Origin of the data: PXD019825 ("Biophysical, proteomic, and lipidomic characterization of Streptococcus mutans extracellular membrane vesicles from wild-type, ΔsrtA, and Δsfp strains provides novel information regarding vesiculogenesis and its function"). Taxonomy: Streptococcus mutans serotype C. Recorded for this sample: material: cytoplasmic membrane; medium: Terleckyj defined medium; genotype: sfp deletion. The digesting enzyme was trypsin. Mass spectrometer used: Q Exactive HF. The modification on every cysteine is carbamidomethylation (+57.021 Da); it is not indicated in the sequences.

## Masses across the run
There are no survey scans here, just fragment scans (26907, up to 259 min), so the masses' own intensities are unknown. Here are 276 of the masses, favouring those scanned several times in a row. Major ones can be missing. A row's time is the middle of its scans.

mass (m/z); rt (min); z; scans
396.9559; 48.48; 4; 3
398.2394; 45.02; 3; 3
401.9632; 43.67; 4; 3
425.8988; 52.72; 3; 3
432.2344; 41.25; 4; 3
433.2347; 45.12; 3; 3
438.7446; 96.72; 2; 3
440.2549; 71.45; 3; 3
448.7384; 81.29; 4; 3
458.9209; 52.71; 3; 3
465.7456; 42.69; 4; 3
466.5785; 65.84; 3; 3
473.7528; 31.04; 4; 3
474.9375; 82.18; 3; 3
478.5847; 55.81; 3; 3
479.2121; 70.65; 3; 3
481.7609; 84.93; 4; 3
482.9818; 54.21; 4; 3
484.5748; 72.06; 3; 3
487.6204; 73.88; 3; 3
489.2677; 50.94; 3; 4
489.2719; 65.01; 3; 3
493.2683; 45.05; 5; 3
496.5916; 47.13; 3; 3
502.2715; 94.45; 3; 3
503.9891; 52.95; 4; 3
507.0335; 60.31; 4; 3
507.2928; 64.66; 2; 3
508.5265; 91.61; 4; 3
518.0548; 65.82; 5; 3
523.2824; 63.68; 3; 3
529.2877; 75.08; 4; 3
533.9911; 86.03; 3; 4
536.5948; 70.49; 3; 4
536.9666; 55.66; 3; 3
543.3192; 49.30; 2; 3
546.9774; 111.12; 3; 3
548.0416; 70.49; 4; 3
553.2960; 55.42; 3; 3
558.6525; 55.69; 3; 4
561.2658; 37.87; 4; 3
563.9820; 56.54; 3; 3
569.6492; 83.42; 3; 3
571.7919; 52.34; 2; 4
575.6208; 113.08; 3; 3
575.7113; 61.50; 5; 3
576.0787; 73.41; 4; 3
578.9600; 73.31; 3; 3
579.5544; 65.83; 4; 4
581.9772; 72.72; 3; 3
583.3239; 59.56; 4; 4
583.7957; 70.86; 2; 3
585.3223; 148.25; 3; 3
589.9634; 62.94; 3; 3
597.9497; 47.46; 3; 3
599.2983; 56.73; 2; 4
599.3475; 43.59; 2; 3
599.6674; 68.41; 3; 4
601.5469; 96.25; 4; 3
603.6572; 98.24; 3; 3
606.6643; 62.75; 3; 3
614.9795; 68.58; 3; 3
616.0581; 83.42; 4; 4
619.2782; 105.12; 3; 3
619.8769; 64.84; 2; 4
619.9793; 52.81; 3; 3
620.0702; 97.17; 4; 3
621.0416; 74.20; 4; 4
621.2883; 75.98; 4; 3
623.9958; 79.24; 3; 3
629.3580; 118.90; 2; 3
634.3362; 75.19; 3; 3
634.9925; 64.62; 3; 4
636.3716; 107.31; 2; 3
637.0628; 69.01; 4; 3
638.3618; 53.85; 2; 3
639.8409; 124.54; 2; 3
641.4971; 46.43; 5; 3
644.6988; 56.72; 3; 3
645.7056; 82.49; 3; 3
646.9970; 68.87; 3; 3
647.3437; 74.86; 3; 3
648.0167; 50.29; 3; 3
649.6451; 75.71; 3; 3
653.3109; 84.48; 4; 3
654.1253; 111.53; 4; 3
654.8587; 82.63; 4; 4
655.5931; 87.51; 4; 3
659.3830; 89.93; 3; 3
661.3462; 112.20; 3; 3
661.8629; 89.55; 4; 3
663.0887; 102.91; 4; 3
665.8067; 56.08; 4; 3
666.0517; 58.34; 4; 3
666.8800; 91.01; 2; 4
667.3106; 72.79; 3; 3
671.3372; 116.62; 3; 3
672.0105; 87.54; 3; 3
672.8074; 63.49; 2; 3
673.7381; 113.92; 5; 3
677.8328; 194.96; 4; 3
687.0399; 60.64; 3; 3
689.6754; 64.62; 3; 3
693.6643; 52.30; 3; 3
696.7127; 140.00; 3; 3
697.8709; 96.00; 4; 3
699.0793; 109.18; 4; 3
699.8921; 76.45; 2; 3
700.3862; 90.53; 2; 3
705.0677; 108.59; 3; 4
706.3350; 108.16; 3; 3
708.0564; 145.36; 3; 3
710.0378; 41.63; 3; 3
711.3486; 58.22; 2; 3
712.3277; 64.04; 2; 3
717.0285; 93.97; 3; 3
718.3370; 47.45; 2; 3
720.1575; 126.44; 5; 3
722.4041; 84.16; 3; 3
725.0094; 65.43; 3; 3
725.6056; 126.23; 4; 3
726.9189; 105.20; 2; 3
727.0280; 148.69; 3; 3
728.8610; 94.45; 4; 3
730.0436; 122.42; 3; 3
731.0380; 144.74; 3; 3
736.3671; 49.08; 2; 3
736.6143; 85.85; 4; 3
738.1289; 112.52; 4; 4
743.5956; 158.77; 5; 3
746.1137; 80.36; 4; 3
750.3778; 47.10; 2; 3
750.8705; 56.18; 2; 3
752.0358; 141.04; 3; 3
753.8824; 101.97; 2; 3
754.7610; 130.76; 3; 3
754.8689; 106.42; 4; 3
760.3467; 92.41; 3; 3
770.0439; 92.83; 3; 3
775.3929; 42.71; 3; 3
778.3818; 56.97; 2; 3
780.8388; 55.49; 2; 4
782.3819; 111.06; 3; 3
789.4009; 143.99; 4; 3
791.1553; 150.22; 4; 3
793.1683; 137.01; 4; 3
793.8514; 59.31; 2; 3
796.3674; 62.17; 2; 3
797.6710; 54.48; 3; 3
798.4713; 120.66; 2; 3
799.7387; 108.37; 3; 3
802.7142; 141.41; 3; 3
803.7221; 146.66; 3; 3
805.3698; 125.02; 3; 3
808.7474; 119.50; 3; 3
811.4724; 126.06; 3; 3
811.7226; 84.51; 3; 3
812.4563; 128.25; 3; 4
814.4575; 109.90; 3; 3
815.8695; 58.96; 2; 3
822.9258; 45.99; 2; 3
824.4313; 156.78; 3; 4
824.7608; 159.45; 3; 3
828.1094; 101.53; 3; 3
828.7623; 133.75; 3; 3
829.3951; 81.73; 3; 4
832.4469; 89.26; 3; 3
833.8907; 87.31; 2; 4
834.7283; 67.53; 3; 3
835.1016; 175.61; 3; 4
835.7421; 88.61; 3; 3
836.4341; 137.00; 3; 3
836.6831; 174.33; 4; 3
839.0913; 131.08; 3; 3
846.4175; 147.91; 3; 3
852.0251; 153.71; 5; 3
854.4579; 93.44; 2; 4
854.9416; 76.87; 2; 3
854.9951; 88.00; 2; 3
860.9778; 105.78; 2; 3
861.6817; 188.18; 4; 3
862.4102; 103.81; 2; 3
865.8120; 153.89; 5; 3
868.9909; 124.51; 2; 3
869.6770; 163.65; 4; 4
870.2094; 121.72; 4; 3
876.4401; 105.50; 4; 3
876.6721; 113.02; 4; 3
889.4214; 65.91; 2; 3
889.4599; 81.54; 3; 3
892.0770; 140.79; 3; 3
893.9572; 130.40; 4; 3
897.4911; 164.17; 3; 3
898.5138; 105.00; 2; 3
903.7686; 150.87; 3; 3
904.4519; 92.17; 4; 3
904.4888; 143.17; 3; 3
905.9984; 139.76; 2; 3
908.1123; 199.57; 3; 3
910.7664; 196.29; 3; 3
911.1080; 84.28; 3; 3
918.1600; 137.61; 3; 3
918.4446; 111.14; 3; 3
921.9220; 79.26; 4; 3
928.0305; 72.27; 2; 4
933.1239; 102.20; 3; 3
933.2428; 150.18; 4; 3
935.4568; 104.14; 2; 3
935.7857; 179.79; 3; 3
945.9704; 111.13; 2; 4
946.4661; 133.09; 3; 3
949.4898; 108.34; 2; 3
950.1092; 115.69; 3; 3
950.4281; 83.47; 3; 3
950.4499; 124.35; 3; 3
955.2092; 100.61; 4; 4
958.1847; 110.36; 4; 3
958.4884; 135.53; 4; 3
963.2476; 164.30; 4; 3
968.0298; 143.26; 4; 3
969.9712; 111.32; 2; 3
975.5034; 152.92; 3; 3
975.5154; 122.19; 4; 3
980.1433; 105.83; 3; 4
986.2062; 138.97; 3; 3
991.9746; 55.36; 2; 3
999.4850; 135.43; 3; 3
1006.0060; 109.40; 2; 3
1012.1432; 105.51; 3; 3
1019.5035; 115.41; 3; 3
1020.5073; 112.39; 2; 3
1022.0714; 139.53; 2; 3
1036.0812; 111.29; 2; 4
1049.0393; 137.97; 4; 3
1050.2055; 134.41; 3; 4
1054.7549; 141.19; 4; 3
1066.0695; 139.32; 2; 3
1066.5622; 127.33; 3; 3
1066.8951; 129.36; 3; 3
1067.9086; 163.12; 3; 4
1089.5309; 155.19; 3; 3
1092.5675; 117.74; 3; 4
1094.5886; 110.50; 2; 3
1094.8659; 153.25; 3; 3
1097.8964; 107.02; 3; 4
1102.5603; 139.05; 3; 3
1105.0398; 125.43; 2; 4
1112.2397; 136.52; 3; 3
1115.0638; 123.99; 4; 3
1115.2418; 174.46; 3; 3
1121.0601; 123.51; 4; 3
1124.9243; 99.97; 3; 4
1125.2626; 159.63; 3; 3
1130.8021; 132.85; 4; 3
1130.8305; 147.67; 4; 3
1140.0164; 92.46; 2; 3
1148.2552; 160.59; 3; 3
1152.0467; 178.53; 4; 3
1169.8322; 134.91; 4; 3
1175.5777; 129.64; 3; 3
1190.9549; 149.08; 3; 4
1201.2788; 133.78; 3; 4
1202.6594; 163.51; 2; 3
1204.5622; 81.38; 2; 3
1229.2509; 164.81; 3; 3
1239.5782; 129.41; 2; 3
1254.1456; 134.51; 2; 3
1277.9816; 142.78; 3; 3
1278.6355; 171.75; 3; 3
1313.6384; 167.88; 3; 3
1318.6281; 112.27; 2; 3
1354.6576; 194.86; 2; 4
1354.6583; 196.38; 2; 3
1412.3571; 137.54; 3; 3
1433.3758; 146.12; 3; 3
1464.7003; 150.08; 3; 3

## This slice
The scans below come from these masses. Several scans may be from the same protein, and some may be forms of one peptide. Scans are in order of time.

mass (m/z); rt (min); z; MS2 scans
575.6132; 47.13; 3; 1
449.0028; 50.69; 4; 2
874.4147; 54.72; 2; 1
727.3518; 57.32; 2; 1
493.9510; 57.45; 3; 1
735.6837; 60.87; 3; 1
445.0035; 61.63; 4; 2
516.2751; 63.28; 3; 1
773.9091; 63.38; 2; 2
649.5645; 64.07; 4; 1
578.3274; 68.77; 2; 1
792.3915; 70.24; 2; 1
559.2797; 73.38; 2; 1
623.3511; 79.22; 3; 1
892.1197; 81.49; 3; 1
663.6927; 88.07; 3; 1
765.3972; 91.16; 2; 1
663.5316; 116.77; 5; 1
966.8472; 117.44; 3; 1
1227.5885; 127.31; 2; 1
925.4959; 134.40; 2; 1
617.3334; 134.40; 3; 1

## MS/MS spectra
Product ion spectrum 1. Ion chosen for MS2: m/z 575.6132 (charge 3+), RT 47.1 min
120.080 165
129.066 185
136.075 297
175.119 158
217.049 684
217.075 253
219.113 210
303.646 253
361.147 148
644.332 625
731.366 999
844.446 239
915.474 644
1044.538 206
Peptide candidates:
1. GANGYAFEAISPEKDR | 0.90
Protein: CppA family protein (IGS65_005875, A0AAX1K0A5)
Assigned peaks: immonium F at 120.080, b2 at 129.066, immonium Y at 136.075, y1 at 175.119, internal-AF at 219.113, y5 at 644.332, y6 at 731.366, y7 at 844.446, y8 at 915.474, y9 at 1044.538

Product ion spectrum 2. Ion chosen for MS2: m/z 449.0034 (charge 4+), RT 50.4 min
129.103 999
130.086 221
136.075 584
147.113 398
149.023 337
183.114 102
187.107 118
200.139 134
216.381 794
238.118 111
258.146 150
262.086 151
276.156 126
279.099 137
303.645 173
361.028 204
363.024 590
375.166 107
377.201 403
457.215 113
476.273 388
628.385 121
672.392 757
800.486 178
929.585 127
Peptide candidates:
1. M[Oxidation]NLYDVIKKPVVTEK | 0.99
Protein: Large ribosomal subunit protein uL23 (rplW, A0AAX1K133)
Assigned peaks: y1-H2O at 129.103, y1-NH3 at 130.086, immonium Y at 136.075, y1 at 147.113, y2-H2O at 258.146, b2 at 262.086, y2 at 276.156, internal-YD at 279.099, b3 at 375.166, y3 at 377.201, y4 at 476.273, y11++ at 628.385, y6 at 672.392, y7 at 800.486

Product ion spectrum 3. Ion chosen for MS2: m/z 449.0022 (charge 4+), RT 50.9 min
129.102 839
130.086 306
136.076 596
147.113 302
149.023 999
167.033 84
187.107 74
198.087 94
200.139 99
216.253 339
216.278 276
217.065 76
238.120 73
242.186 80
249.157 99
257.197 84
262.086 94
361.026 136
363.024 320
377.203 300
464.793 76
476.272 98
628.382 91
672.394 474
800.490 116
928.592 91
The same precursor as scan 2. The peaks in common include that scan's b2, y1, y3, y4, y6, y7 and y11++.
Peptide candidates:
1. M[Oxidation]NLYDVIKKPVVTEK | 0.99
Protein: Large ribosomal subunit protein uL23 (rplW, A0AAX1K133)
Assigned peaks: y1-H2O at 129.102, y1-NH3 at 130.086, immonium Y at 136.076, y1 at 147.113, b2-CH4SO at 198.087, internal-IK at 242.186, internal-KK at 257.197, b2 at 262.086, y3 at 377.203, y8++ at 464.793, y4 at 476.272, y11++ at 628.382, y6 at 672.394, y7 at 800.490, y8 at 928.592

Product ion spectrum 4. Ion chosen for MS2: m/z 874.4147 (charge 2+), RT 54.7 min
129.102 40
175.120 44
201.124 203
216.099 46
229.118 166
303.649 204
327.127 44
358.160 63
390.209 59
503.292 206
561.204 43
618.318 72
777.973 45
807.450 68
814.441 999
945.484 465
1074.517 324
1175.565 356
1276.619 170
Peptide candidates:
1. VEENTTEMPVDITNR | 0.99
Protein: Bifunctional protein PyrR (pyrR, Q8DUP7)
Assigned peaks: y1 at 175.120, a2 at 201.124, internal-NT at 216.099, b2 at 229.118, b3 at 358.160, y3 at 390.209, y4 at 503.292, y5 at 618.318, y7 at 814.441, y8 at 945.484, y9 at 1074.517, y10 at 1175.565, y11 at 1276.619

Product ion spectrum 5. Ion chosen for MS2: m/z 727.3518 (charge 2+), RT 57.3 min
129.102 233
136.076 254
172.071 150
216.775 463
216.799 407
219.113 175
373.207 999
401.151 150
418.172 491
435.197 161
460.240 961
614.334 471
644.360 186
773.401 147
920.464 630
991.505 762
Relative to scan 1, the neutral mass is about 271.13 Da lighter. Moved by the same mass: scan 1's y5 to 373.207 (y3 here), y6 to 460.240 (y4 here), y8 to 644.360 (y6 here), y9 to 773.401 (y7 here).
Peptide candidates:
1. GANGYAFEAISPEK | 0.90
Protein: CppA family protein (IGS65_005875, A0AAX1K0A5)
Assigned peaks: y1-H2O at 129.102, immonium Y at 136.076, internal-NG at 172.071, internal-AF at 219.113, y3 at 373.207, y4 at 460.240, y6 at 644.360, y7 at 773.401, y8 at 920.464, y9 at 991.505

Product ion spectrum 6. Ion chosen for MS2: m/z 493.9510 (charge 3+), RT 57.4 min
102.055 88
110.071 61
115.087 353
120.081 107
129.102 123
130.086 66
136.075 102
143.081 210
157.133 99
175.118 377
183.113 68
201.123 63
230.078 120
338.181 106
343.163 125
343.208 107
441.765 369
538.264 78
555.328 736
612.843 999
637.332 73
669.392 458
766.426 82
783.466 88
Peptide candidates:
1. AAIDNIVNLGRPAR | 0.99
Protein: Bifunctional protein PyrR (pyrR, Q8DUP7)
Assigned peaks: a2 at 115.087, b2 at 143.081, y1 at 175.118, internal-DN at 230.078, internal-IDN at 343.163, y3 at 343.208, y8++ at 441.765, y10++ at 555.328, y11++ at 612.843, y12++ at 669.392, y7-NH3 at 766.426

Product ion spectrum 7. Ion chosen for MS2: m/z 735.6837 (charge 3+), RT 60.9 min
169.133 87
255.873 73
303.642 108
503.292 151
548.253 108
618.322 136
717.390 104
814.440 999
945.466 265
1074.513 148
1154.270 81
Relative to scan 4, this peptide measures about 457.21 Da heavier. Recurring here: that scan's y4, y5, y7, y8 and y9.
Peptide candidates:
1. DDVKVEENTTEMPVDITNR | 0.90
Protein: Bifunctional protein PyrR (pyrR, Q8DUP7)
Assigned peaks: y4 at 503.292, y5 at 618.322, y6 at 717.390, y7 at 814.440, y8 at 945.466, y9 at 1074.513

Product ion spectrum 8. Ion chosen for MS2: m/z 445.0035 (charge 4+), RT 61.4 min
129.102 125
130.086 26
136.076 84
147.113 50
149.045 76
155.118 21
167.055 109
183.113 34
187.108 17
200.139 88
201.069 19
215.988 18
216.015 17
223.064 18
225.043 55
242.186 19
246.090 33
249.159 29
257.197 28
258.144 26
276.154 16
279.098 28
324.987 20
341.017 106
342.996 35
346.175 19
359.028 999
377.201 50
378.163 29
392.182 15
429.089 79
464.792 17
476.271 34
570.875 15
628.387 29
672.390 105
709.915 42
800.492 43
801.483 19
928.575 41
Against scan 3, this peptide measures about 15.99 Da lighter. Shared peaks include scan 3's y1, y3, y4, y6, y7, y8, y8++ and y11++. Moved by the same mass: that scan's b2 to 246.090.
Peptide candidates:
1. MNLYDVIKKPVVTEK | 0.99
Protein: Large ribosomal subunit protein uL23 (rplW, A0AAX1K133)
Assigned peaks: y1-H2O at 129.102, y1-NH3 at 130.086, immonium Y at 136.076, y1 at 147.113, b2 at 246.090, y2-H2O at 258.144, y2 at 276.154, y3 at 377.201, internal-YDV at 378.163, internal-LYD at 392.182, y8++ at 464.792, y4 at 476.271, y10++ at 570.875, y11++ at 628.387, y6 at 672.390, y12++ at 709.915, y7 at 800.492, y8 at 928.575

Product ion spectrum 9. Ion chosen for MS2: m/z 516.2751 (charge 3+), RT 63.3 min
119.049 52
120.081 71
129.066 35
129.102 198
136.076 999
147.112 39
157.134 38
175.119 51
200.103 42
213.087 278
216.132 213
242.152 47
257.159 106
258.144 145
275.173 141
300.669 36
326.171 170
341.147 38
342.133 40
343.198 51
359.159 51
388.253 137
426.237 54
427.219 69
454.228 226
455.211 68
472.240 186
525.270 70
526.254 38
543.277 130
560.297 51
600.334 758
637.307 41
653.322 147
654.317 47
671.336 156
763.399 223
Peptide candidates:
1. QTEIAQIYPDIQK | 0.99
Protein: HlyD family efflux transporter periplasmic adaptor subunit (IGS65_006445, A0AAX1K0S8)
Assigned peaks: y1-H2O at 129.102, immonium Y at 136.076, y1 at 147.112, internal-AQ at 200.103, b2-NH3 at 213.087, internal-QI at 242.152, y2-H2O at 257.159, y2-NH3 at 258.144, y2 at 275.173, y5++ at 300.669, internal-PDI at 326.171, b3-H2O at 341.147, b3-NH3 at 342.133, b3 at 359.159, y3 at 388.253, b4-H2O at 454.228, b4-NH3 at 455.211, b4 at 472.240, b5-H2O at 525.270, b5-NH3 at 526.254, b5 at 543.277, y5 at 600.334, b6-H2O at 653.322, b6-NH3 at 654.317, b6 at 671.336, y6 at 763.399

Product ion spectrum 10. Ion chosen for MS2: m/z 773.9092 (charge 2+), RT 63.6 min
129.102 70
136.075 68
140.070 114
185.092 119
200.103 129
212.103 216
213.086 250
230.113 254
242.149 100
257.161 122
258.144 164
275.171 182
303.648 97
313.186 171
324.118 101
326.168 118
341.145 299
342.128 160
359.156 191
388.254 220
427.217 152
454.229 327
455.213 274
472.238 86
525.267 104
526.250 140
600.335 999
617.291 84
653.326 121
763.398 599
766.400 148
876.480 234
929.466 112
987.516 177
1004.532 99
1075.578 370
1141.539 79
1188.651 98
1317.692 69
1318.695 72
Same neutral mass as scan 9, in a different charge state and at about the same time. Recurring here: scan 9's b3, b4, y2, y3, y5 and y6.
Peptide candidates:
1. QTEIAQIYPDIQK | 0.99
Protein: HlyD family efflux transporter periplasmic adaptor subunit (IGS65_006445, A0AAX1K0S8)
Assigned peaks: y1-H2O at 129.102, immonium Y at 136.075, internal-AQ at 200.103, b2-H2O at 212.103, b2-NH3 at 213.086, b2 at 230.113, internal-QI at 242.149, y2-H2O at 257.161, y2-NH3 at 258.144, y2 at 275.171, internal-IAQ at 313.186, internal-PDI at 326.168, b3-H2O at 341.145, b3-NH3 at 342.128, b3 at 359.156, y3 at 388.254, b4-H2O at 454.229, b4-NH3 at 455.213, b4 at 472.238, b5-H2O at 525.267, b5-NH3 at 526.250, y5 at 600.335, b6-H2O at 653.326, y6 at 763.398, b7-H2O at 766.400, y7 at 876.480, b8-H2O at 929.466, y8-NH3 at 987.516, y8 at 1004.532, y9 at 1075.578, b10-H2O at 1141.539, y10 at 1188.651, y11 at 1317.692, y11 isotope at 1318.695

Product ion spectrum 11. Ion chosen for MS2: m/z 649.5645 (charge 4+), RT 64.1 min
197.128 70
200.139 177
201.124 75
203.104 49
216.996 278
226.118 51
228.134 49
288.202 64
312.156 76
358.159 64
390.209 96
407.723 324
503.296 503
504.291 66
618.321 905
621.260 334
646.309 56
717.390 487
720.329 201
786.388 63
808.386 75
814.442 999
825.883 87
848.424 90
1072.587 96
Relative to scan 7, the neutral mass is about 390.20 Da heavier. Shared peaks include that scan's y4, y5, y6 and y7.
Peptide candidates:
1. SFRDDVKVEENTTEMPVDITNR | 0.90
Protein: Bifunctional protein PyrR (pyrR, Q8DUP7)
Assigned peaks: internal-PV at 197.128, internal-TT at 203.104, internal-PVD at 312.156, internal-VEE at 358.159, y3 at 390.209, y7++ at 407.723, y4 at 503.296, y5 at 618.321, b5 at 621.260, y6 at 717.390, b6 at 720.329, y7 at 814.442, b14++ at 825.883, b7 at 848.424

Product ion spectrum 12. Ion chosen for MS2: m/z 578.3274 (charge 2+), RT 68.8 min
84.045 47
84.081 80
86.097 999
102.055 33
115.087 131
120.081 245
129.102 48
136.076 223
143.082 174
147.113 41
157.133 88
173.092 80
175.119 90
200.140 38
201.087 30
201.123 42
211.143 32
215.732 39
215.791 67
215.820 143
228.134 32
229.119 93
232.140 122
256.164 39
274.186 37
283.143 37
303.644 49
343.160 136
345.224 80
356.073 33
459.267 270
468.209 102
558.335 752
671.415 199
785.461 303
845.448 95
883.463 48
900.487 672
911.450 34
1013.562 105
Peptide candidates:
1. AAIDNIVNLGR | 0.99
Protein: Bifunctional protein PyrR (pyrR, Q8DUP7)
Assigned peaks: immonium L/I at 86.097, a2 at 115.087, b2 at 143.082, y1 at 175.119, internal-NI-CO at 200.140, internal-ID-CO at 201.123, internal-NI at 228.134, internal-ID at 229.119, y2 at 232.140, b3 at 256.164, internal-IDN at 343.160, y3 at 345.224, y4 at 459.267, b5-NH3 at 468.209, y5 at 558.335, y6 at 671.415, y7 at 785.461, y8-NH3 at 883.463, y8 at 900.487, y9 at 1013.562

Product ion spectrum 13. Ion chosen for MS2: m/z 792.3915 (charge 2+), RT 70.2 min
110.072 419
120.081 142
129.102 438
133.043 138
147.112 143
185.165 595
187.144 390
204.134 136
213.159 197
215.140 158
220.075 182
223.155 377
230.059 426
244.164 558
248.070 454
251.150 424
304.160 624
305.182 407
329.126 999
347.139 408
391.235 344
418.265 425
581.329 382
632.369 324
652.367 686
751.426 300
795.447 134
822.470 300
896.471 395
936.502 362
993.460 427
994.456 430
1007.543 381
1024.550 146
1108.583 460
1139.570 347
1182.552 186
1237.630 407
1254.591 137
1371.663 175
Peptide candidates:
1. CSVETANAVAYLTGK | 0.99
Protein: Trk system potassium uptake protein TrkA (IGS65_000925, A0AAX1K3D4)
Assigned peaks: y1-H2O at 129.102, a1 at 133.043, y1 at 147.112, internal-LT-CO at 187.144, y2 at 204.134, internal-LT at 215.140, a2 at 220.075, b2-H2O at 230.059, b2 at 248.070, y3 at 305.182, b3-H2O at 329.126, b3 at 347.139, y4 at 418.265, y5 at 581.329, y6 at 652.367, y7 at 751.426, y8 at 822.470, y9 at 936.502, y10 at 1007.543, y11 at 1108.583, y12 at 1237.630

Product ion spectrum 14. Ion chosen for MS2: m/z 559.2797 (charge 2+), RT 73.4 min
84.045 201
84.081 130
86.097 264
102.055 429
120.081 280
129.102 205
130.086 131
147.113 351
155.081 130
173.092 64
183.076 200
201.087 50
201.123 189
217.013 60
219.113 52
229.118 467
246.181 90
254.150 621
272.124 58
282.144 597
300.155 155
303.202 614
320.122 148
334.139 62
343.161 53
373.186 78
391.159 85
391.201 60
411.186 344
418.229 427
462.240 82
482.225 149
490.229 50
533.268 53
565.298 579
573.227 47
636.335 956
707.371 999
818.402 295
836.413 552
Peptide candidates:
1. [Gln->pyro-Glu]-QAVEAAFDGVK | 0.99
Protein: Large ribosomal subunit protein uL23 (rplW, A0AAX1K133)
Assigned peaks: a1 at 84.045, immonium K-NH3 at 84.081, immonium E at 102.055, immonium F at 120.081, y1-H2O at 129.102, y1-NH3 at 130.086, y1 at 147.113, a2 at 155.081, internal-EA-CO at 173.092, b2 at 183.076, internal-EA at 201.087, internal-VE-CO at 201.123, internal-AF at 219.113, internal-VE at 229.118, y2 at 246.181, a3 at 254.150, internal-EAA at 272.124, b3 at 282.144, internal-AVE at 300.155, y3 at 303.202, internal-FDG at 320.122, internal-AFD at 334.139, internal-AFDG at 391.159, b4 at 411.186, y4 at 418.229, b5 at 482.225, y5 at 565.298, y6 at 636.335, y7 at 707.371, y8-H2O at 818.402, y8 at 836.413

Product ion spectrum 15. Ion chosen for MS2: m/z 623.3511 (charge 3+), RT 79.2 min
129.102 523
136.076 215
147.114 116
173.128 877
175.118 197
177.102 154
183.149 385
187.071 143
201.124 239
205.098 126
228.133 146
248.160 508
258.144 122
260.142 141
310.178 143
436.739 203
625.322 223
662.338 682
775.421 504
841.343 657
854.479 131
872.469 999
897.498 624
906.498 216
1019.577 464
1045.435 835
Peptide candidates:
1. LKQIEGLDVPLGELDTK | 0.90
Protein: Bifunctional protein PyrR (pyrR, Q8DUP7)
Assigned peaks: y1-H2O at 129.102, y1 at 147.114, y2 at 248.160, y8++ at 436.739, internal-PLGELD at 625.322, y6 at 662.338, y7 at 775.421, y8 at 872.469, b8 at 897.498

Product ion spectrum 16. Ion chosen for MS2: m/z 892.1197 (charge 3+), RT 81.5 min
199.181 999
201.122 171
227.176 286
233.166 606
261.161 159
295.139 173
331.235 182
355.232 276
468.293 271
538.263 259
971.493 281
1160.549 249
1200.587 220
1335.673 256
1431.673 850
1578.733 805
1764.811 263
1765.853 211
Peptide candidates:
1. LIQPSQGSVSVFGSSTQSEWTHALK | 0.90
Protein: ABC transporter ATP-binding protein (IGS65_003065, A0AAX1K4Q4)
Assigned peaks: a2 at 199.181, b2 at 227.176, y3 at 331.235, b3 at 355.232, y4 at 468.293, y8 at 971.493, y22++ at 1160.549, y10 at 1200.587, y13 at 1431.673, y14 at 1578.733

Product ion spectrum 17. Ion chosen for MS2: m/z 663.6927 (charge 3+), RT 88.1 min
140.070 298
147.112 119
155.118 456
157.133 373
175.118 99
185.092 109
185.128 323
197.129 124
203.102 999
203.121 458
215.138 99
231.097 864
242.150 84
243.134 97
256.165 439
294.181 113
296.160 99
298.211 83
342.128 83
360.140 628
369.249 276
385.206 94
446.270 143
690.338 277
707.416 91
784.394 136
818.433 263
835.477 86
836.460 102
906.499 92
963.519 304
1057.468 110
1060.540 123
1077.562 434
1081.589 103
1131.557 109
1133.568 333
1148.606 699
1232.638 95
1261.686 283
Peptide candidates:
1. TEEIAALLANGAQADKVFK | 0.99
Protein: CppA family protein (IGS65_005875, A0AAX1K0A5)
Assigned peaks: y1 at 147.112, internal-IA-CO at 157.133, internal-IA at 185.128, y3++ at 197.129, a2 at 203.102, internal-EI-CO at 215.138, b2 at 231.097, internal-EI at 243.134, internal-IAA at 256.165, y2 at 294.181, internal-ALL at 298.211, b3-H2O at 342.128, b3 at 360.140, internal-IAAL at 369.249, internal-EIAA at 385.206, y6 at 707.416, y7-NH3 at 818.433, y7 at 835.477, y8 at 906.499, y9 at 963.519, y10-NH3 at 1060.540, y10 at 1077.562, y11 at 1148.606, y12 at 1261.686

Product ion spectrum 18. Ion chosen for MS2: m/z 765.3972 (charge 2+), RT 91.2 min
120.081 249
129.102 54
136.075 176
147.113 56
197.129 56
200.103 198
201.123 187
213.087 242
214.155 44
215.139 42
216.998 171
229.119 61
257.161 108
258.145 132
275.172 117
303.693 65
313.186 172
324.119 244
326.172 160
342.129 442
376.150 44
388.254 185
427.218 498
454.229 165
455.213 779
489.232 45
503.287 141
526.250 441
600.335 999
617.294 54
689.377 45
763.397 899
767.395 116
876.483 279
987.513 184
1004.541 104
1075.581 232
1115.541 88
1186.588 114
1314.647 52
Compared with scan 9, the neutral mass is about 17.02 Da lighter. Shared peaks include scan 9's y1, y2, y3, y5 and y6. Moved by the same mass: that scan's b3 to 342.129, b4 to 455.213, b5 to 526.250.
Peptide candidates:
1. [Gln->pyro-Glu]-QTEIAQIYPDIQK | 0.99
Protein: HlyD family efflux transporter periplasmic adaptor subunit (IGS65_006445, A0AAX1K0S8)
Assigned peaks: y1-H2O at 129.102, immonium Y at 136.075, y1 at 147.113, internal-AQ at 200.103, internal-DI-CO at 201.123, b2 at 213.087, internal-DI at 229.119, y2-H2O at 257.161, y2-NH3 at 258.145, y2 at 275.172, internal-IAQ at 313.186, b3-H2O at 324.119, internal-PDI at 326.172, b3 at 342.129, internal-YPD at 376.150, y3 at 388.254, a4 at 427.218, internal-PDIQ at 454.229, b4 at 455.213, internal-IYPD at 489.232, y4 at 503.287, b5 at 526.250, y5 at 600.335, y6 at 763.397, b7 at 767.395, y7 at 876.483, y8-NH3 at 987.513, y8 at 1004.541, y9 at 1075.581

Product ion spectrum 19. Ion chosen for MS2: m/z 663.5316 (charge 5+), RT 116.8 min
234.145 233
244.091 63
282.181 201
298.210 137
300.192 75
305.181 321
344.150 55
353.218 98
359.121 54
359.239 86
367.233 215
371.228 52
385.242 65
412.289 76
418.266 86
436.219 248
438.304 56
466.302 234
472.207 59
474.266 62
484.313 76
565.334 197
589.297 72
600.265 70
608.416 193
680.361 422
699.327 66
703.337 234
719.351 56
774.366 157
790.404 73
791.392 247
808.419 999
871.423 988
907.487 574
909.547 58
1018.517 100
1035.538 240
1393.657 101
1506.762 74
Peptide candidates: unidentified
Several fragments fit a peptide of similar m/z: AILSVLDDQQVQDFLASK, charge 3, m/z 664.02; its peaks: y2 at 234.145, b3 at 298.210, y3 at 305.181, b4 at 385.242, y4 at 418.266, b5 at 484.313, y5 at 565.334, y6 at 680.361, y7 at 808.419, y8 at 907.487, y12 at 1393.657

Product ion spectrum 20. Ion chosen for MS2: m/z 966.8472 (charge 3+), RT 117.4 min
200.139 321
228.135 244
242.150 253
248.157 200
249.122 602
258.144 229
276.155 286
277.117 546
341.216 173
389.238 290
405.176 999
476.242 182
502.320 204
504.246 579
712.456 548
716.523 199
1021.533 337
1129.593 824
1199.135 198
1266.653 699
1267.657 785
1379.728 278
Peptide candidates:
1. FEQVLQIFSQAEVLHGDGTSPILLEK | 0.90
Protein: Trk system potassium uptake protein TrkA (IGS65_000925, A0AAX1K3D4)
Assigned peaks: internal-QV-CO at 200.139, internal-QV at 228.135, internal-LQ at 242.150, a2 at 249.122, y2-H2O at 258.144, y2 at 276.155, b2 at 277.117, internal-QVL at 341.216, y3 at 389.238, b3 at 405.176, y4 at 502.320, b4 at 504.246, y6 at 712.456, y11 at 1129.593, y12 at 1266.653, y12 isotope at 1267.657, y13 at 1379.728

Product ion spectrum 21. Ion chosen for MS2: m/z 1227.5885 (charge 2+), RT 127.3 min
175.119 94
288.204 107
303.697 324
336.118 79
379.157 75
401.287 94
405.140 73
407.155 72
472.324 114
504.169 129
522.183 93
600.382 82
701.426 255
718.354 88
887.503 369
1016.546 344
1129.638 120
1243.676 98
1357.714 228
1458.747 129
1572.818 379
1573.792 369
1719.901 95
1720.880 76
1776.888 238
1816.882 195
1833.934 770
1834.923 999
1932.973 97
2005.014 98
Peptide candidates: unknown

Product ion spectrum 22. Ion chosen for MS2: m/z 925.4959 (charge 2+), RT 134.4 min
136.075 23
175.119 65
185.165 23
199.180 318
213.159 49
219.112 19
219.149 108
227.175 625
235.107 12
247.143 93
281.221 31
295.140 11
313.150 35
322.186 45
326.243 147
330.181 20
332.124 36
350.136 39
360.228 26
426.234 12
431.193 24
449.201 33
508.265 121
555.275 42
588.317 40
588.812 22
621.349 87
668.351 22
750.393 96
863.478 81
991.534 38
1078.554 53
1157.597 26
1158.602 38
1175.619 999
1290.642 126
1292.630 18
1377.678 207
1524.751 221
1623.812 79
Peptide candidates:
1. ILVFSDPSQIEIWFR | 0.99
Protein: CppA family protein (IGS65_005875, A0AAX1K0A5)
Assigned peaks: y1 at 175.119, internal-LV-CO at 185.165, a2 at 199.180, internal-LV at 213.159, internal-VF-CO at 219.149, b2 at 227.175, internal-FS at 235.107, internal-VF at 247.143, internal-PSQ-H2O at 295.140, internal-PSQ at 313.150, y2 at 322.186, b3 at 326.243, internal-FSD-H2O at 332.124, internal-FSD at 350.136, internal-LVF at 360.228, internal-PSQI at 426.234, internal-VFSD at 449.201, y3 at 508.265, internal-PSQIE at 555.275, y9++ at 588.317, y4 at 621.349, y5 at 750.393, y6 at 863.478, y7 at 991.534, y9-H2O at 1157.597, y9-NH3 at 1158.602, y9 at 1175.619, y10 at 1290.642, y11 at 1377.678, y12 at 1524.751, y13 at 1623.812

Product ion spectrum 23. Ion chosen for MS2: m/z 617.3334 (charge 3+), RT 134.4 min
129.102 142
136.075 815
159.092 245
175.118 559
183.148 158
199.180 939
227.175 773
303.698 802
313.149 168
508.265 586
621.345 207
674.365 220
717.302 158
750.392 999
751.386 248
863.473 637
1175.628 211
Same neutral mass as scan 22, at another charge and at about the same time. Recurring here: that scan's b2, y1, y3, y4, y5 and y6.
Peptide candidates:
1. ILVFSDPSQIEIWFR | 0.99
Protein: CppA family protein (IGS65_005875, A0AAX1K0A5)
Assigned peaks: immonium W at 159.092, y1 at 175.118, a2 at 199.180, b2 at 227.175, internal-PSQ at 313.149, y3 at 508.265, y4 at 621.345, y5 at 750.392, y6 at 863.473

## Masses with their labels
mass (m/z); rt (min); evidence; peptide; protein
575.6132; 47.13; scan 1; GANGYAFEAISPEKDR; CppA family protein (A0AAX1K0A5)
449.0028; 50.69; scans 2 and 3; M[Oxidation]NLYDVIKKPVVTEK; rplW
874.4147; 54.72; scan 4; VEENTTEMPVDITNR; pyrR
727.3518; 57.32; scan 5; GANGYAFEAISPEK; CppA family protein (A0AAX1K0A5)
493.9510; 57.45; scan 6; AAIDNIVNLGRPAR; pyrR
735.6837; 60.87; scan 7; DDVKVEENTTEMPVDITNR; pyrR
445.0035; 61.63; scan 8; MNLYDVIKKPVVTEK; rplW
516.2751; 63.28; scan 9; QTEIAQIYPDIQK; HlyD family efflux transporter periplasmic adaptor subunit (A0AAX1K0S8)
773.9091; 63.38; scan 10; QTEIAQIYPDIQK; HlyD family efflux transporter periplasmic adaptor subunit (A0AAX1K0S8)
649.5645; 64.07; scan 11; SFRDDVKVEENTTEMPVDITNR; pyrR
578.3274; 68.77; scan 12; AAIDNIVNLGR; pyrR
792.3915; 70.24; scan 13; CSVETANAVAYLTGK; Trk system potassium uptake protein TrkA (A0AAX1K3D4)
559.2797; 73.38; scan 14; [Gln->pyro-Glu]-QAVEAAFDGVK; rplW
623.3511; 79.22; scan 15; LKQIEGLDVPLGELDTK; pyrR
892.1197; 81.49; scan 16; LIQPSQGSVSVFGSSTQSEWTHALK; ABC transporter ATP-binding protein (A0AAX1K4Q4)
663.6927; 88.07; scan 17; TEEIAALLANGAQADKVFK; CppA family protein (A0AAX1K0A5)
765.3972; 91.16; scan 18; [Gln->pyro-Glu]-QTEIAQIYPDIQK; HlyD family efflux transporter periplasmic adaptor subunit (A0AAX1K0S8)
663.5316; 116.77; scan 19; unknown; -
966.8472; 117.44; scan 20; FEQVLQIFSQAEVLHGDGTSPILLEK; Trk system potassium uptake protein TrkA (A0AAX1K3D4)
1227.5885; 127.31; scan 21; unknown; -
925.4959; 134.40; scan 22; ILVFSDPSQIEIWFR; CppA family protein (A0AAX1K0A5)
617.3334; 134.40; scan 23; ILVFSDPSQIEIWFR; CppA family protein (A0AAX1K0A5)

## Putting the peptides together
- Scans 1, 5, 17, 22 and 23: 4 peptides of CppA family protein (IGS65_005875, A0AAX1K0A5). These scans cover residues 83-117 and 235-249 of its 252 residues.
- Scans 2, 3, 8 and 14: 2 peptides of Large ribosomal subunit protein uL23 (rplW, A0AAX1K133). These scans cover residues 1-15 and 40-50 of its 99 residues.
- Scans 4, 6, 7, 11, 12 and 15: 6 peptides of Bifunctional protein PyrR (pyrR, Q8DUP7). These scans cover residues 53-91 and 108-121 of its 176 residues.
- Scans 13 and 20: 2 peptides of Trk system potassium uptake protein TrkA (IGS65_000925, A0AAX1K3D4). These scans cover residues 36-76 of its 219 residues.